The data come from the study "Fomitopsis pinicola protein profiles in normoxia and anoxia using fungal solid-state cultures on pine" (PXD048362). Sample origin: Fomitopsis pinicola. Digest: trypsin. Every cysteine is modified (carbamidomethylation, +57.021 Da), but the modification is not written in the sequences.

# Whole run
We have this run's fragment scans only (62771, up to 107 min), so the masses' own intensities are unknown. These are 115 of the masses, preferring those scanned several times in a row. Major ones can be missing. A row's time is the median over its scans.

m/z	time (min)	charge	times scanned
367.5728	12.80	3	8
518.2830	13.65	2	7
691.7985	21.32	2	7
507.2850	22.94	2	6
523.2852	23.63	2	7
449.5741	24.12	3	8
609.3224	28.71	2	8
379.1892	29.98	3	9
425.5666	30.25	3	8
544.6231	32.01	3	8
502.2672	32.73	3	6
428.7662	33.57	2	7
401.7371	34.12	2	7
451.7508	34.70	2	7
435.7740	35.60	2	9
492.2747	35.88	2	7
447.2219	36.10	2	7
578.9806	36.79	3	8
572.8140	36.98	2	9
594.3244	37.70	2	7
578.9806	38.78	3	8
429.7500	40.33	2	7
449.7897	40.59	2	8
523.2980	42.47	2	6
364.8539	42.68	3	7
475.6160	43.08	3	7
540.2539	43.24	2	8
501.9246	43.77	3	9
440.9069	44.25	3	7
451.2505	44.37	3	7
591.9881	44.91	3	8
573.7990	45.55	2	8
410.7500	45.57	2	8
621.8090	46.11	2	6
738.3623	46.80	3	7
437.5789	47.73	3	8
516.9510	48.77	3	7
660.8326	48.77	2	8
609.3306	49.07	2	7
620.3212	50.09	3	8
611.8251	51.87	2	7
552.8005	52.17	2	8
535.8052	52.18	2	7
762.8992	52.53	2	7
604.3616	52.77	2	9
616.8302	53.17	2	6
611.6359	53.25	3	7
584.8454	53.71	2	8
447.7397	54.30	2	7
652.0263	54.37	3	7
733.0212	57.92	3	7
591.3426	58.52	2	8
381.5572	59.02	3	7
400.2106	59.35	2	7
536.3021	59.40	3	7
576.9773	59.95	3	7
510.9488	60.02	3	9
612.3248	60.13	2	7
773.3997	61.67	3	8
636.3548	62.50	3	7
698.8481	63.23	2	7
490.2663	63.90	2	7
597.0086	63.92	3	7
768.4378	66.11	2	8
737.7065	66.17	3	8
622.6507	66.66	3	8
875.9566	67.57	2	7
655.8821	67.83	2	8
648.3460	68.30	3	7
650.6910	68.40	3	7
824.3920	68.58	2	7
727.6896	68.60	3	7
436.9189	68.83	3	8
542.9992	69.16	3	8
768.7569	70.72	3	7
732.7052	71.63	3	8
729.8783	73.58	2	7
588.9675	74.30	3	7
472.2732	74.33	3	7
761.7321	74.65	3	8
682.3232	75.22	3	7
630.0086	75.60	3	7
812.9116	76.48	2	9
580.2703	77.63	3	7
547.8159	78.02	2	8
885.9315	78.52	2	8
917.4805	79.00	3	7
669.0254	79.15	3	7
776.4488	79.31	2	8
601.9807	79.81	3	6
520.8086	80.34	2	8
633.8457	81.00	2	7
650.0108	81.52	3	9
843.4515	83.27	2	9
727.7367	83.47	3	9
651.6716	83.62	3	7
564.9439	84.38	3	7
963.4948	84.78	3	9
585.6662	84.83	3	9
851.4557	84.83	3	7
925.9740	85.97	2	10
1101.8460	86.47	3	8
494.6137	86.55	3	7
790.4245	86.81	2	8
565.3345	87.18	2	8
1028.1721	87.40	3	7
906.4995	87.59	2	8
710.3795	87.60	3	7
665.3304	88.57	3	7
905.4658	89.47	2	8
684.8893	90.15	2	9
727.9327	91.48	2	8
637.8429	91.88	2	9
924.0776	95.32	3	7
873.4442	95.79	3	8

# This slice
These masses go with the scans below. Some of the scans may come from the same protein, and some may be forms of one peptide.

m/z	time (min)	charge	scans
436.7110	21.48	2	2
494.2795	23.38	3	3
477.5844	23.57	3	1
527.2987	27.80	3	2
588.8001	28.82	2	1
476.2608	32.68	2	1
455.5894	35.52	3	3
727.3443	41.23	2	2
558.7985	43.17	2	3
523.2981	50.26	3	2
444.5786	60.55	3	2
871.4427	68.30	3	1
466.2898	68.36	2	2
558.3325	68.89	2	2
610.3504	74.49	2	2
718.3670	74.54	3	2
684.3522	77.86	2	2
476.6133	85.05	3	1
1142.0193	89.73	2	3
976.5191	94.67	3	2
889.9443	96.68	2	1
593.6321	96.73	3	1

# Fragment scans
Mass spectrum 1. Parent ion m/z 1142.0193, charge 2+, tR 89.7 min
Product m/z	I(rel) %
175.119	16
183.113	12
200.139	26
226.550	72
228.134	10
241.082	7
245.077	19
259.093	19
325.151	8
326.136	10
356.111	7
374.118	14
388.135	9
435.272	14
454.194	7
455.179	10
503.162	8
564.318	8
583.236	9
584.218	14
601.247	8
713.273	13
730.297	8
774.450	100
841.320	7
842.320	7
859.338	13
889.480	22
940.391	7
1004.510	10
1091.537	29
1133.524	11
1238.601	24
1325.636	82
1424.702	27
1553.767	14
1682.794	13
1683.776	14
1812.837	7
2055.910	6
Shortlist:
  QVDEEEEVSFSDDPIEFIR: 75%
  none of these: 25%
Fragment matches: 175.119 -> y(1); 435.272 -> y(3); 564.318 -> y(4); 774.450 -> y(6); 889.480 -> y(7); 1004.510 -> y(8); 1091.537 -> y(9); 1238.601 -> y(10); 1325.636 -> y(11); 1424.702 -> y(12); 1553.767 -> y(13); 1682.794 -> y(14); 2055.910 -> y(17); 228.134 -> b(2); 601.247 -> b(5); 730.297 -> b(6); 859.338 -> b(7); 325.151 -> b(3)-H2O; 326.136 -> b(3)-NH3; 454.194 -> b(4)-H2O; 455.179 -> b(4)-NH3; 583.236 -> b(5)-H2O; 584.218 -> b(5)-NH3; 713.273 -> b(6)-NH3; 841.320 -> b(7)-H2O; 940.391 -> b(8)-H2O; 200.139 -> a(2); 1133.524 -> precursor-NH3++; 241.082 -> int(EE-H2O); 245.077 -> int(DE); 259.093 -> int(EE); 356.111 -> int(DEE-H2O); 374.118 -> int(DEE); 388.135 -> int(EEE); 503.162 -> int(DEEE); 842.320 -> b(7)-H2O isotope

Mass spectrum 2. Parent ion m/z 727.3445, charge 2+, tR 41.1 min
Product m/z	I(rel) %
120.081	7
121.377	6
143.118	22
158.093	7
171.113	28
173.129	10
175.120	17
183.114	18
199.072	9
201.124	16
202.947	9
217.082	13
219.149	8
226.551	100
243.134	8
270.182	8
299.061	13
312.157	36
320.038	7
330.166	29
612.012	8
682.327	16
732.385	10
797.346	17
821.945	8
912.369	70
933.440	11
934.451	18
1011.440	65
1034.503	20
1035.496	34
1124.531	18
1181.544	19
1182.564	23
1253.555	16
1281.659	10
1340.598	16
Shortlist:
  ISELVDDNTYER: 99%
Protein: 26S proteasome regulatory subunit RPN1 (FOMPIDRAFT_160092, S8FGC2, Fomitopsis schrenkii)
Fragment matches: 175.120 -> y(1); 682.327 -> y(5); 797.346 -> y(6); 912.369 -> y(7); 1011.440 -> y(8); 1124.531 -> y(9); 1253.555 -> y(10); 1340.598 -> y(11); 201.124 -> b(2); 330.166 -> b(3); 158.093 -> y(1)-NH3; 183.114 -> b(2)-H2O; 312.157 -> b(3)-H2O; 173.129 -> a(2); 199.072 -> int(SE-H2O); 217.082 -> int(SE); 243.134 -> int(EL)

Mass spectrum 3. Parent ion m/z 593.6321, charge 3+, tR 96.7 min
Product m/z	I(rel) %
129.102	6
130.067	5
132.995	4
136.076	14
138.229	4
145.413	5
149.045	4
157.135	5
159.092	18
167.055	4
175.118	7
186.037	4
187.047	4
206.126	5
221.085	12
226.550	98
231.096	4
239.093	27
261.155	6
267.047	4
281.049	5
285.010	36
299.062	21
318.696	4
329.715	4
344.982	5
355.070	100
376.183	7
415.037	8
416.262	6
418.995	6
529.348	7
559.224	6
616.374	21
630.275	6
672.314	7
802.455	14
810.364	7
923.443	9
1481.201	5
Shortlist:
  TEADAALALLGDYVDNK: 90%
Protein: 26S proteasome regulatory subunit RPN1 (FOMPIDRAFT_160092, S8FGC2, Fomitopsis schrenkii)
Fragment matches: 261.155 -> y(2); 376.183 -> y(3); 810.364 -> y(7); 923.443 -> y(8); 231.096 -> b(2); 672.314 -> b(7); 129.102 -> y(1)-H2O; 136.076 -> immonium Y

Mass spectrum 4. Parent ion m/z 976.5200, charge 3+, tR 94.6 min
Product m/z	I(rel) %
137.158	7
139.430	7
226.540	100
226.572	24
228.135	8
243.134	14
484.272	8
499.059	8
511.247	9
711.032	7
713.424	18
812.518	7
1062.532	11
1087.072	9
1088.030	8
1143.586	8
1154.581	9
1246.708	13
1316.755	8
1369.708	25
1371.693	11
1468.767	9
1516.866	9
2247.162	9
Shortlist:
  INEATLIAAQQQMAQAAFSQVPDVVKR: 60%
  none of these: 40%
Protein: Eukaryotic translation initiation factor 3 subunit L (FOMPIDRAFT_1112341, S8G3G7, Fomitopsis schrenkii), if the peptide is right
Fragment matches: 713.424 -> y(6); 1316.755 -> y(12); 1087.072 -> y(20)++; 1143.586 -> y(21)++; 228.135 -> b(2); 511.247 -> b(5)-H2O

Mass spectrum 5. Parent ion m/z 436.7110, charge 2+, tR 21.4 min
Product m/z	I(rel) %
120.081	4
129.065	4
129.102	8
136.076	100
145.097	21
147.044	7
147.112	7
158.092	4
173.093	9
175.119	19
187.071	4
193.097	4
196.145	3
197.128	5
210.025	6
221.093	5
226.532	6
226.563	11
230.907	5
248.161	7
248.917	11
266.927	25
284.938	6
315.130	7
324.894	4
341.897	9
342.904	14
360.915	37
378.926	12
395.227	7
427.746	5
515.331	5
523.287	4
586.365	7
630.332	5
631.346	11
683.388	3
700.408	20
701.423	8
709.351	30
Shortlist:
  YGEQFTK: 99%
Protein: Eukaryotic translation initiation factor 3 subunit L (FOMPIDRAFT_1112341, S8G3G7, Fomitopsis schrenkii)
Fragment matches: 147.112 -> y(1); 248.161 -> y(2); 395.227 -> y(3); 523.287 -> y(4); 709.351 -> y(6); 221.093 -> b(2); 129.102 -> y(1)-H2O; 193.097 -> a(2); 315.130 -> int(GEQ); 120.081 -> immonium F; 136.076 -> immonium Y

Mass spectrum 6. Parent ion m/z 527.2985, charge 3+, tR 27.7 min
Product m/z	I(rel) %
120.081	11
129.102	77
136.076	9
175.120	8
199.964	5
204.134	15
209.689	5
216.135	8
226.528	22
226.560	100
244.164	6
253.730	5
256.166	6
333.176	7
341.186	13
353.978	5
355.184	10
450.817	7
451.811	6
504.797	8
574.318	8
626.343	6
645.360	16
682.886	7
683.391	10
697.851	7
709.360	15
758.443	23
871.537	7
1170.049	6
Shortlist:
  SKINEHIIALQEGK: 99%
Protein: Eukaryotic translation initiation factor 3 subunit L (FOMPIDRAFT_1112341, S8G3G7, Fomitopsis schrenkii)
Fragment matches: 204.134 -> y(2); 333.176 -> y(3); 574.318 -> y(5); 645.360 -> y(6); 758.443 -> y(7); 871.537 -> y(8); 504.797 -> y(9)++; 626.343 -> y(11)++; 682.886 -> y(12)++; 216.135 -> b(2); 709.360 -> b(6); 355.184 -> b(6)++; 129.102 -> y(1)-H2O; 683.391 -> y(12)++ isotope

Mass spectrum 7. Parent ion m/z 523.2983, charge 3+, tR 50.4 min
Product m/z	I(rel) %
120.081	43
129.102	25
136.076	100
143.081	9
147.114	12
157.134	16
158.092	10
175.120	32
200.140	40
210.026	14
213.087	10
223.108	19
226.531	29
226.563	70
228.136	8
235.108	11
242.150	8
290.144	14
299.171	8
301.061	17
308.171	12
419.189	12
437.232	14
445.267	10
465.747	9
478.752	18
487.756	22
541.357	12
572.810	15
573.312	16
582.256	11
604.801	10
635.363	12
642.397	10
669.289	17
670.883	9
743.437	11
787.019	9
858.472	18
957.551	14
Shortlist:
  NLAALQVDTPKIER: 99%
Protein: Metallo-beta-lactamase protein (FOMPIDRAFT_153147, S8EJP6, Fomitopsis schrenkii)
Fragment matches: 175.120 -> y(1); 642.397 -> y(5); 743.437 -> y(6); 858.472 -> y(7); 957.551 -> y(8); 635.363 -> y(11)++; 670.883 -> y(12)++; 228.136 -> b(2); 299.171 -> b(3); 158.092 -> y(1)-NH3; 200.140 -> a(2)

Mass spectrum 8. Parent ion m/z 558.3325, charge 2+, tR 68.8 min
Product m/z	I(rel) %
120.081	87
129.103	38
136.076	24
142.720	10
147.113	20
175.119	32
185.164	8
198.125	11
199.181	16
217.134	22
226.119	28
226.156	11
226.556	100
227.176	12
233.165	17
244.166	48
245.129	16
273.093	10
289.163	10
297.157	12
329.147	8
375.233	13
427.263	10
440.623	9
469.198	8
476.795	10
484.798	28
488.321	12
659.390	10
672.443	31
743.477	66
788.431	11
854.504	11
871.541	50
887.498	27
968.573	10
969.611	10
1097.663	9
Shortlist:
  FPQALALSIR: 99%
Protein: 26S proteasome regulatory subunit RPN1 (FOMPIDRAFT_160092, S8FGC2, Fomitopsis schrenkii)
Fragment matches: 175.119 -> y(1); 375.233 -> y(3); 488.321 -> y(4); 672.443 -> y(6); 743.477 -> y(7); 871.541 -> y(8); 484.798 -> y(9)++; 245.129 -> b(2); 854.504 -> y(8)-NH3; 427.263 -> y(8)-H2O++; 217.134 -> a(2); 198.125 -> int(PQ-CO); 226.119 -> int(PQ); 297.157 -> int(PQA); 120.081 -> immonium F

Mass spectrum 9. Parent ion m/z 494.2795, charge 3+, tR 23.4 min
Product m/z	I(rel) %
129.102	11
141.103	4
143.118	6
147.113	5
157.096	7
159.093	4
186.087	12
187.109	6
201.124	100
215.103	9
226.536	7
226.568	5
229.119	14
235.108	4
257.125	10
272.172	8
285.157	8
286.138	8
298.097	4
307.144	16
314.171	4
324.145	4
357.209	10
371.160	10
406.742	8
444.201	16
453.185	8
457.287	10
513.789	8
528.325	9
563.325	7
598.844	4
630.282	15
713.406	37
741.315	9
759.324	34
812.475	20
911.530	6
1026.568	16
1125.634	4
Shortlist:
  VGQAVDVVGQAGKPR: 99%
Protein: 26S proteasome regulatory subunit RPN1 (FOMPIDRAFT_160092, S8FGC2, Fomitopsis schrenkii)
Fragment matches: 272.172 -> y(2); 457.287 -> y(4); 528.325 -> y(5); 713.406 -> y(7); 357.209 -> y(7)++; 812.475 -> y(8); 406.742 -> y(8)++; 911.530 -> y(9); 1026.568 -> y(10); 513.789 -> y(10)++; 1125.634 -> y(11); 563.325 -> y(11)++; 598.844 -> y(12)++; 157.096 -> b(2); 285.157 -> b(3); 129.102 -> a(2); 257.125 -> int(GQA); 286.138 -> int(AVD); 314.171 -> int(VDV)

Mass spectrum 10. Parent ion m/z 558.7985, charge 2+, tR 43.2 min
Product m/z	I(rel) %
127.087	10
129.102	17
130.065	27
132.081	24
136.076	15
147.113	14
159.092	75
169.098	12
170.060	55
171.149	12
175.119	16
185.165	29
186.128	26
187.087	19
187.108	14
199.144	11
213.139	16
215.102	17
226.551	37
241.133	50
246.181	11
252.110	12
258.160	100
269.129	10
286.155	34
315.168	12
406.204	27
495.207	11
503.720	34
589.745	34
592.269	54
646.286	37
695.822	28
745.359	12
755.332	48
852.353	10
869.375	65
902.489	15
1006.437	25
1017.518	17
Shortlist:
  VDDNISNIVK: 90%
Protein: Eukaryotic translation initiation factor 3 subunit L (FOMPIDRAFT_1112341, S8G3G7, Fomitopsis schrenkii)
Fragment matches: 147.113 -> y(1); 246.181 -> y(2); 902.489 -> y(8); 1017.518 -> y(9); 215.102 -> b(2); 129.102 -> y(1)-H2O; 187.108 -> a(2)
Another precursor seems to contribute: WVVIGDHNYGEGSSR, 3+, precursor 559.27. Ions: 175.119 -> y(1); 286.155 -> b(2); 406.204 -> y(4); 592.269 -> y(6); 755.332 -> y(7); 869.375 -> y(8); 1006.437 -> y(9)

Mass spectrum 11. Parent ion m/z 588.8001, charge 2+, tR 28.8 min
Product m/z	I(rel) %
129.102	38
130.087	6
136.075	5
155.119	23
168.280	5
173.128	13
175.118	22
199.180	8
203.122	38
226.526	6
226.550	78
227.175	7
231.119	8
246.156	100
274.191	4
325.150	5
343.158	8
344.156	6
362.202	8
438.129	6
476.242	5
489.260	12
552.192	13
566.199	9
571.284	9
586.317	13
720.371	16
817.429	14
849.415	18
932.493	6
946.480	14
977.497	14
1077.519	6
Shortlist:
  VMENVELSQK: 90%
Protein: Eukaryotic translation initiation factor 3 subunit L (FOMPIDRAFT_1112341, S8G3G7, Fomitopsis schrenkii)
Fragment matches: 362.202 -> y(3); 946.480 -> y(8); 1077.519 -> y(9); 129.102 -> y(1)-H2O; 130.087 -> y(1)-NH3; 586.317 -> y(5)-H2O; 203.122 -> a(2)

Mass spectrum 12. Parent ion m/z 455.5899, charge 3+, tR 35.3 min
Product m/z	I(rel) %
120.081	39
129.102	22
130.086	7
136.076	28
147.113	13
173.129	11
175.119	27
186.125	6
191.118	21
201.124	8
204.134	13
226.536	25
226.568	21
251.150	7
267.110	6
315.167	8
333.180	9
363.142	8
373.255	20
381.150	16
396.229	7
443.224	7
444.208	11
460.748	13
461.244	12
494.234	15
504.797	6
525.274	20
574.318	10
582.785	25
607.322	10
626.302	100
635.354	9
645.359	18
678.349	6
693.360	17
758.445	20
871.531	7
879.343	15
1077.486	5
Compared with scan 6, the neutral mass is about 215.13 Da lighter. Recurring here: that scan's y(2), y(3), y(5), y(6), y(7), y(8) and y(9)++. Moved by the same mass: that scan's b(6) to 494.234 (b(4) here).
Shortlist:
  INEHIIALQEGK: 99%
Protein: Eukaryotic translation initiation factor 3 subunit L (FOMPIDRAFT_1112341, S8G3G7, Fomitopsis schrenkii)
Fragment matches: 147.113 -> y(1); 204.134 -> y(2); 333.180 -> y(3); 461.244 -> y(4); 574.318 -> y(5); 645.359 -> y(6); 758.445 -> y(7); 871.531 -> y(8); 504.797 -> y(9)++; 494.234 -> b(4); 607.322 -> b(5); 396.229 -> b(7)++; 129.102 -> y(1)-H2O; 130.086 -> y(1)-NH3; 186.125 -> y(2)-H2O; 315.167 -> y(3)-H2O; 443.224 -> y(4)-H2O; 444.208 -> y(4)-NH3; 363.142 -> int(NEH-H2O); 381.150 -> int(NEH)

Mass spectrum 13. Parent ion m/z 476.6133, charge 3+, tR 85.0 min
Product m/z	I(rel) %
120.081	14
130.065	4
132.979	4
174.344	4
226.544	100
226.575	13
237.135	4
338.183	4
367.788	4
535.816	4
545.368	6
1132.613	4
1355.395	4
Shortlist:
  VHTLLGDFTLALK: 90%
Protein: Eukaryotic translation initiation factor 3 subunit L (FOMPIDRAFT_1112341, S8G3G7, Fomitopsis schrenkii)
Fragment matches: 545.368 -> y(5); 237.135 -> b(2); 338.183 -> b(3); 120.081 -> immonium F

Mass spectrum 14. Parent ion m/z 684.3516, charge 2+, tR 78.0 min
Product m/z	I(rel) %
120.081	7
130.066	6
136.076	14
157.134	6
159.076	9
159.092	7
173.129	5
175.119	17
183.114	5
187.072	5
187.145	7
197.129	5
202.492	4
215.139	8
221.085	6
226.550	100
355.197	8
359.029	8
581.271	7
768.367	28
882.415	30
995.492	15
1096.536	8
Shortlist:
  GTLTINPFFSDR: 99%
Protein: 26S proteasome regulatory subunit RPN1 (FOMPIDRAFT_160092, S8FGC2, Fomitopsis schrenkii)
Fragment matches: 175.119 -> y(1); 768.367 -> y(6); 882.415 -> y(7); 995.492 -> y(8); 1096.536 -> y(9); 159.076 -> b(2); 355.197 -> b(4)-H2O; 120.081 -> immonium F

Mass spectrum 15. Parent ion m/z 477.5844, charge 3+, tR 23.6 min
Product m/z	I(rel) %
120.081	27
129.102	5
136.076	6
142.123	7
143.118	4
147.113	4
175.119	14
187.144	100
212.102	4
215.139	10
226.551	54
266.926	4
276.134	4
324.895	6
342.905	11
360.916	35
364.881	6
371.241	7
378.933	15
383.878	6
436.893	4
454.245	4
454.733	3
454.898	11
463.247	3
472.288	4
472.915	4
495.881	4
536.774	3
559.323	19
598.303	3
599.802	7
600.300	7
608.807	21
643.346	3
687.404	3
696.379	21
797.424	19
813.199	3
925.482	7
Shortlist:
  TISGFQTHSTPVR: 99%
Protein: 26S proteasome regulatory subunit RPN1 (FOMPIDRAFT_160092, S8FGC2, Fomitopsis schrenkii)
Fragment matches: 175.119 -> y(1); 371.241 -> y(3); 472.288 -> y(4); 559.323 -> y(5); 696.379 -> y(6); 797.424 -> y(7); 925.482 -> y(8); 463.247 -> y(8)++; 608.807 -> y(11)++; 215.139 -> b(2); 454.245 -> y(8)-H2O++; 454.733 -> y(8)-NH3++; 599.802 -> y(11)-H2O++; 600.300 -> y(11)-NH3++; 187.144 -> a(2); 276.134 -> int(FQ); 120.081 -> immonium F

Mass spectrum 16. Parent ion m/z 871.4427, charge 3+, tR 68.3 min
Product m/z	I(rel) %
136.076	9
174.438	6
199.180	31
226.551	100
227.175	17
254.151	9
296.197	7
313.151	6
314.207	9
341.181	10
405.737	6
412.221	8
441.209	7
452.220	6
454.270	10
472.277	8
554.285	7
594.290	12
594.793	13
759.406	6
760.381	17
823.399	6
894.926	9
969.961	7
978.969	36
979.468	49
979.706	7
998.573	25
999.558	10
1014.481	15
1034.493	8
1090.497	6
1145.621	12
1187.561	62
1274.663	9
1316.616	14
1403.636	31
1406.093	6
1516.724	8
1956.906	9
Shortlist:
  LLSASLAPAGSQISEPGSWGHEYVR: 99%
Protein: 26S proteasome regulatory subunit RPN1 (FOMPIDRAFT_160092, S8FGC2, Fomitopsis schrenkii)
Fragment matches: 760.381 -> y(6); 1090.497 -> y(9); 1187.561 -> y(10); 594.290 -> y(10)++; 1316.616 -> y(11); 1403.636 -> y(12); 1516.724 -> y(13); 894.926 -> y(16)++; 1956.906 -> y(18); 978.969 -> y(18)++; 1014.481 -> y(19)++; 227.175 -> b(2); 314.207 -> b(3); 472.277 -> b(5); 969.961 -> y(18)-H2O++; 296.197 -> b(3)-H2O; 454.270 -> b(5)-H2O; 199.180 -> a(2); 313.151 -> int(PAGS); 441.209 -> int(PAGSQ); 136.076 -> immonium Y; 594.793 -> y(10)++ isotope; 979.468 -> y(18)++ isotope

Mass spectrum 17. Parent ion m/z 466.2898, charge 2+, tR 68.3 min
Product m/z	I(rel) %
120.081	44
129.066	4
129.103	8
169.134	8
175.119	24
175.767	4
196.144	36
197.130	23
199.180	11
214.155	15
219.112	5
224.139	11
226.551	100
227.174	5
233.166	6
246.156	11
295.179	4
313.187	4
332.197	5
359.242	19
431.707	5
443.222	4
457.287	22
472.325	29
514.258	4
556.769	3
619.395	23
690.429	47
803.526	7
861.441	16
Shortlist:
  QLAFLLAR: 99%
Protein: 26S proteasome regulatory subunit RPN1 (FOMPIDRAFT_160092, S8FGC2, Fomitopsis schrenkii)
Fragment matches: 175.119 -> y(1); 246.156 -> y(2); 359.242 -> y(3); 472.325 -> y(4); 619.395 -> y(5); 690.429 -> y(6); 313.187 -> b(3); 224.139 -> b(2)-H2O; 295.179 -> b(3)-H2O; 214.155 -> a(2); 457.287 -> precursor-H2O++; 199.180 -> int(LL-CO); 219.112 -> int(AF); 227.174 -> int(LL); 332.197 -> int(LAF); 120.081 -> immonium F

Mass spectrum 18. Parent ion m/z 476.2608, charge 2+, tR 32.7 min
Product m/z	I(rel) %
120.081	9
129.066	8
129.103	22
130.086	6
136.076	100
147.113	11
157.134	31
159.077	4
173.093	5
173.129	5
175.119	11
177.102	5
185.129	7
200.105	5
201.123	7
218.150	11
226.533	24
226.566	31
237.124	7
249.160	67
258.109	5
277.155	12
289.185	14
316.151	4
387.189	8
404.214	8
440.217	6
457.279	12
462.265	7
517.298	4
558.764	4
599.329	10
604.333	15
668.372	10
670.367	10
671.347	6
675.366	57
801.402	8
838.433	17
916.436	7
Shortlist:
  LYASLDAAK: 99%
Protein: Eukaryotic translation initiation factor 3 subunit L (FOMPIDRAFT_1112341, S8G3G7, Fomitopsis schrenkii)
Fragment matches: 147.113 -> y(1); 218.150 -> y(2); 289.185 -> y(3); 404.214 -> y(4); 517.298 -> y(5); 604.333 -> y(6); 675.366 -> y(7); 838.433 -> y(8); 277.155 -> b(2); 129.103 -> y(1)-H2O; 130.086 -> y(1)-NH3; 201.123 -> y(2)-NH3; 387.189 -> y(4)-NH3; 249.160 -> a(2); 159.077 -> int(AS); 258.109 -> int(DAA); 316.151 -> int(SLD); 136.076 -> immonium Y
Another precursor seems to contribute: ALGAAEDMAHSSLR, 3+, precursor 476.90. Ions: 175.119 -> y(1); 185.129 -> b(2); 462.265 -> y(4); 599.329 -> y(5); 670.367 -> y(6); 801.402 -> y(7); 916.436 -> y(8)

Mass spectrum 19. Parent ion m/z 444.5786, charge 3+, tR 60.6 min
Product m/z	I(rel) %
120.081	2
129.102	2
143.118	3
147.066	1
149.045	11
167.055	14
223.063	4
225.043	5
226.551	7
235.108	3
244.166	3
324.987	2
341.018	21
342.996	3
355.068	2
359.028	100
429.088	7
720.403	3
Shortlist:
  DFGKELGVLEPK: 60%
  none of these: 40%
Protein: 26S proteasome regulatory subunit RPN1 (FOMPIDRAFT_160092, S8FGC2, Fomitopsis schrenkii), if the peptide is right
Fragment matches: 244.166 -> y(2); 129.102 -> y(1)-H2O; 235.108 -> a(2); 120.081 -> immonium F

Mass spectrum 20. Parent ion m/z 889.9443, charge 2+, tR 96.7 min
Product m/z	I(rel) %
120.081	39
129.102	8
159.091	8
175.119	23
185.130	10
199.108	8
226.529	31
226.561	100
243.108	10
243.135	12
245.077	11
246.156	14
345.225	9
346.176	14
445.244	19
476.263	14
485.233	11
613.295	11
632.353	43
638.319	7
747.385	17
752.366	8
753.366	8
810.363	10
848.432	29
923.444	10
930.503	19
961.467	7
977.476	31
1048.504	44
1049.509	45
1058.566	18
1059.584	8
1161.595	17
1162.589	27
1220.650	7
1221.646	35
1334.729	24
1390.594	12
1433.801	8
Shortlist:
  TEADAALALLGDYVDNK: 90%
Protein: 26S proteasome regulatory subunit RPN1 (FOMPIDRAFT_160092, S8FGC2, Fomitopsis schrenkii)
Fragment matches: 638.319 -> y(5); 810.363 -> y(7); 923.444 -> y(8); 1220.650 -> y(11); 129.102 -> y(1)-H2O
Another precursor seems to contribute: IENQQGVDNFDEILAETDGVMVAR, 3+, precursor 888.43. Ions: 175.119 -> y(1); 243.135 -> b(2); 246.156 -> y(2); 345.225 -> y(3); 476.263 -> y(4); 485.233 -> b(4); 613.295 -> b(5); 632.353 -> y(6); 747.385 -> y(7); 848.432 -> y(8); 977.476 -> y(9); 1048.504 -> y(10); 1161.595 -> y(11)

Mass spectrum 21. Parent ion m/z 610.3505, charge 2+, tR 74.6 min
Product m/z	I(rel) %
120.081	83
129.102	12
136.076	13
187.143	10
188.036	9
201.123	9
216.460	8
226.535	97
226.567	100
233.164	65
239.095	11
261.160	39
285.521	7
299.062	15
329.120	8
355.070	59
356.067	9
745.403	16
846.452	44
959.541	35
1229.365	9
Shortlist:
  FLITLNEELK: 90%
Protein: 26S proteasome regulatory subunit RPN1 (FOMPIDRAFT_160092, S8FGC2, Fomitopsis schrenkii)
Fragment matches: 745.403 -> y(6); 846.452 -> y(7); 959.541 -> y(8); 261.160 -> b(2); 129.102 -> y(1)-H2O; 233.164 -> a(2); 120.081 -> immonium F

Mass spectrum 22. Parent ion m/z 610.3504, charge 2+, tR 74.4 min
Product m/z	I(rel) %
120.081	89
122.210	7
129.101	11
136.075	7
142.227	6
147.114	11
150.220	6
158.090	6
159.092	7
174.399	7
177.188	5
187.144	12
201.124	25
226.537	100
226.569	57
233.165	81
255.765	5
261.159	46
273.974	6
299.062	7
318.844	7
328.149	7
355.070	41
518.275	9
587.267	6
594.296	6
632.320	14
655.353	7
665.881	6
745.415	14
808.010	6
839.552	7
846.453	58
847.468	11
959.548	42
The same precursor as scan 21 and at about the same time. The peaks in common include scan 21's b(2), y(6), y(7) and y(8).
Shortlist:
  FLITLNEELK: 99%
Protein: 26S proteasome regulatory subunit RPN1 (FOMPIDRAFT_160092, S8FGC2, Fomitopsis schrenkii)
Fragment matches: 147.114 -> y(1); 518.275 -> y(4); 632.320 -> y(5); 745.415 -> y(6); 846.453 -> y(7); 959.548 -> y(8); 261.159 -> b(2); 129.101 -> y(1)-H2O; 233.165 -> a(2); 120.081 -> immonium F

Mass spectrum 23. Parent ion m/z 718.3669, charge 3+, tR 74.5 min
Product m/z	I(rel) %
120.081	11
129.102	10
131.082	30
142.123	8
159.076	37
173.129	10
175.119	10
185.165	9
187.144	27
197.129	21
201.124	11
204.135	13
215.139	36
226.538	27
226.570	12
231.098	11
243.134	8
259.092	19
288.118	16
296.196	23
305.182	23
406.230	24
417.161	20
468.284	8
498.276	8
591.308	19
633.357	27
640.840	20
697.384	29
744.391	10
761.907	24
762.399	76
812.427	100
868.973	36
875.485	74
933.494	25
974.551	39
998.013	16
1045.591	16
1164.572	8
Shortlist:
  SAEEITEIVGEYGARPLYR: 99%
Protein: Eukaryotic translation initiation factor 3 subunit L (FOMPIDRAFT_1112341, S8G3G7, Fomitopsis schrenkii)
Fragment matches: 175.119 -> y(1); 498.276 -> y(8)++; 591.308 -> y(10)++; 640.840 -> y(11)++; 697.384 -> y(12)++; 761.907 -> y(13)++; 812.427 -> y(14)++; 868.973 -> y(15)++; 933.494 -> y(16)++; 998.013 -> y(17)++; 159.076 -> b(2); 288.118 -> b(3); 417.161 -> b(4); 1164.572 -> y(10)-NH3; 131.082 -> a(2); 187.144 -> int(IT-CO); 197.129 -> int(IT-H2O); 215.139 -> int(IT); 231.098 -> int(TE); 243.134 -> int(EI); 259.092 -> int(EE)

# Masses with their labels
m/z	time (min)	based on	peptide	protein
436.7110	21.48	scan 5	YGEQFTK	Eukaryotic translation initiation factor 3 subunit L (S8G3G7)
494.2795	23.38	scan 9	VGQAVDVVGQAGKPR	26S proteasome regulatory subunit RPN1 (S8FGC2)
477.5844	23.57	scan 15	TISGFQTHSTPVR	26S proteasome regulatory subunit RPN1 (S8FGC2)
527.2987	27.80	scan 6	SKINEHIIALQEGK	Eukaryotic translation initiation factor 3 subunit L (S8G3G7)
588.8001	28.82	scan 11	VMENVELSQK	Eukaryotic translation initiation factor 3 subunit L (S8G3G7)
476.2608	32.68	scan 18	LYASLDAAK	Eukaryotic translation initiation factor 3 subunit L (S8G3G7)
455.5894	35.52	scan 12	INEHIIALQEGK	Eukaryotic translation initiation factor 3 subunit L (S8G3G7)
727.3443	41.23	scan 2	ISELVDDNTYER	26S proteasome regulatory subunit RPN1 (S8FGC2)
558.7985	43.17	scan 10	VDDNISNIVK	Eukaryotic translation initiation factor 3 subunit L (S8G3G7)
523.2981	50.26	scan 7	NLAALQVDTPKIER	Metallo-beta-lactamase protein (S8EJP6)
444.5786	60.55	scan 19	DFGKELGVLEPK (uncertain)	26S proteasome regulatory subunit RPN1 (S8FGC2), if the peptide is right
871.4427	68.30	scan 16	LLSASLAPAGSQISEPGSWGHEYVR	26S proteasome regulatory subunit RPN1 (S8FGC2)
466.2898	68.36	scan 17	QLAFLLAR	26S proteasome regulatory subunit RPN1 (S8FGC2)
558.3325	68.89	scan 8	FPQALALSIR	26S proteasome regulatory subunit RPN1 (S8FGC2)
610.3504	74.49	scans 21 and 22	FLITLNEELK	26S proteasome regulatory subunit RPN1 (S8FGC2)
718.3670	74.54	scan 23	SAEEITEIVGEYGARPLYR	Eukaryotic translation initiation factor 3 subunit L (S8G3G7)
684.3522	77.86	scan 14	GTLTINPFFSDR	26S proteasome regulatory subunit RPN1 (S8FGC2)
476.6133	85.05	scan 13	VHTLLGDFTLALK	Eukaryotic translation initiation factor 3 subunit L (S8G3G7)
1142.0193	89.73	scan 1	QVDEEEEVSFSDDPIEFIR (uncertain)	-
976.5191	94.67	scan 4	INEATLIAAQQQMAQAAFSQVPDVVKR (uncertain)	Eukaryotic translation initiation factor 3 subunit L (S8G3G7), if the peptide is right
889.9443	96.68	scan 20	TEADAALALLGDYVDNK	26S proteasome regulatory subunit RPN1 (S8FGC2)
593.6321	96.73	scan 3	TEADAALALLGDYVDNK	26S proteasome regulatory subunit RPN1 (S8FGC2)

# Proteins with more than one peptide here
- Scans 2, 3, 8, 9, 14, 15, 16, 17, 20, 21 and 22: 9 peptides of 26S proteasome regulatory subunit RPN1 (FOMPIDRAFT_160092, S8FGC2, Fomitopsis schrenkii). These scans cover residues 141-165, 245-256, 290-299, 321-328, 497-513, 815-826, 870-879 and 887-914 of its 955 residues. Scan 19 may belong here too.
- Scans 5, 6, 10, 11, 12, 13, 18 and 23: 8 peptides of Eukaryotic translation initiation factor 3 subunit L (FOMPIDRAFT_1112341, S8G3G7, Fomitopsis schrenkii). These scans cover residues 230-262, 275-297, 376-385, 388-394 and 468-476 of its 603 residues. Scan 4 may belong here too.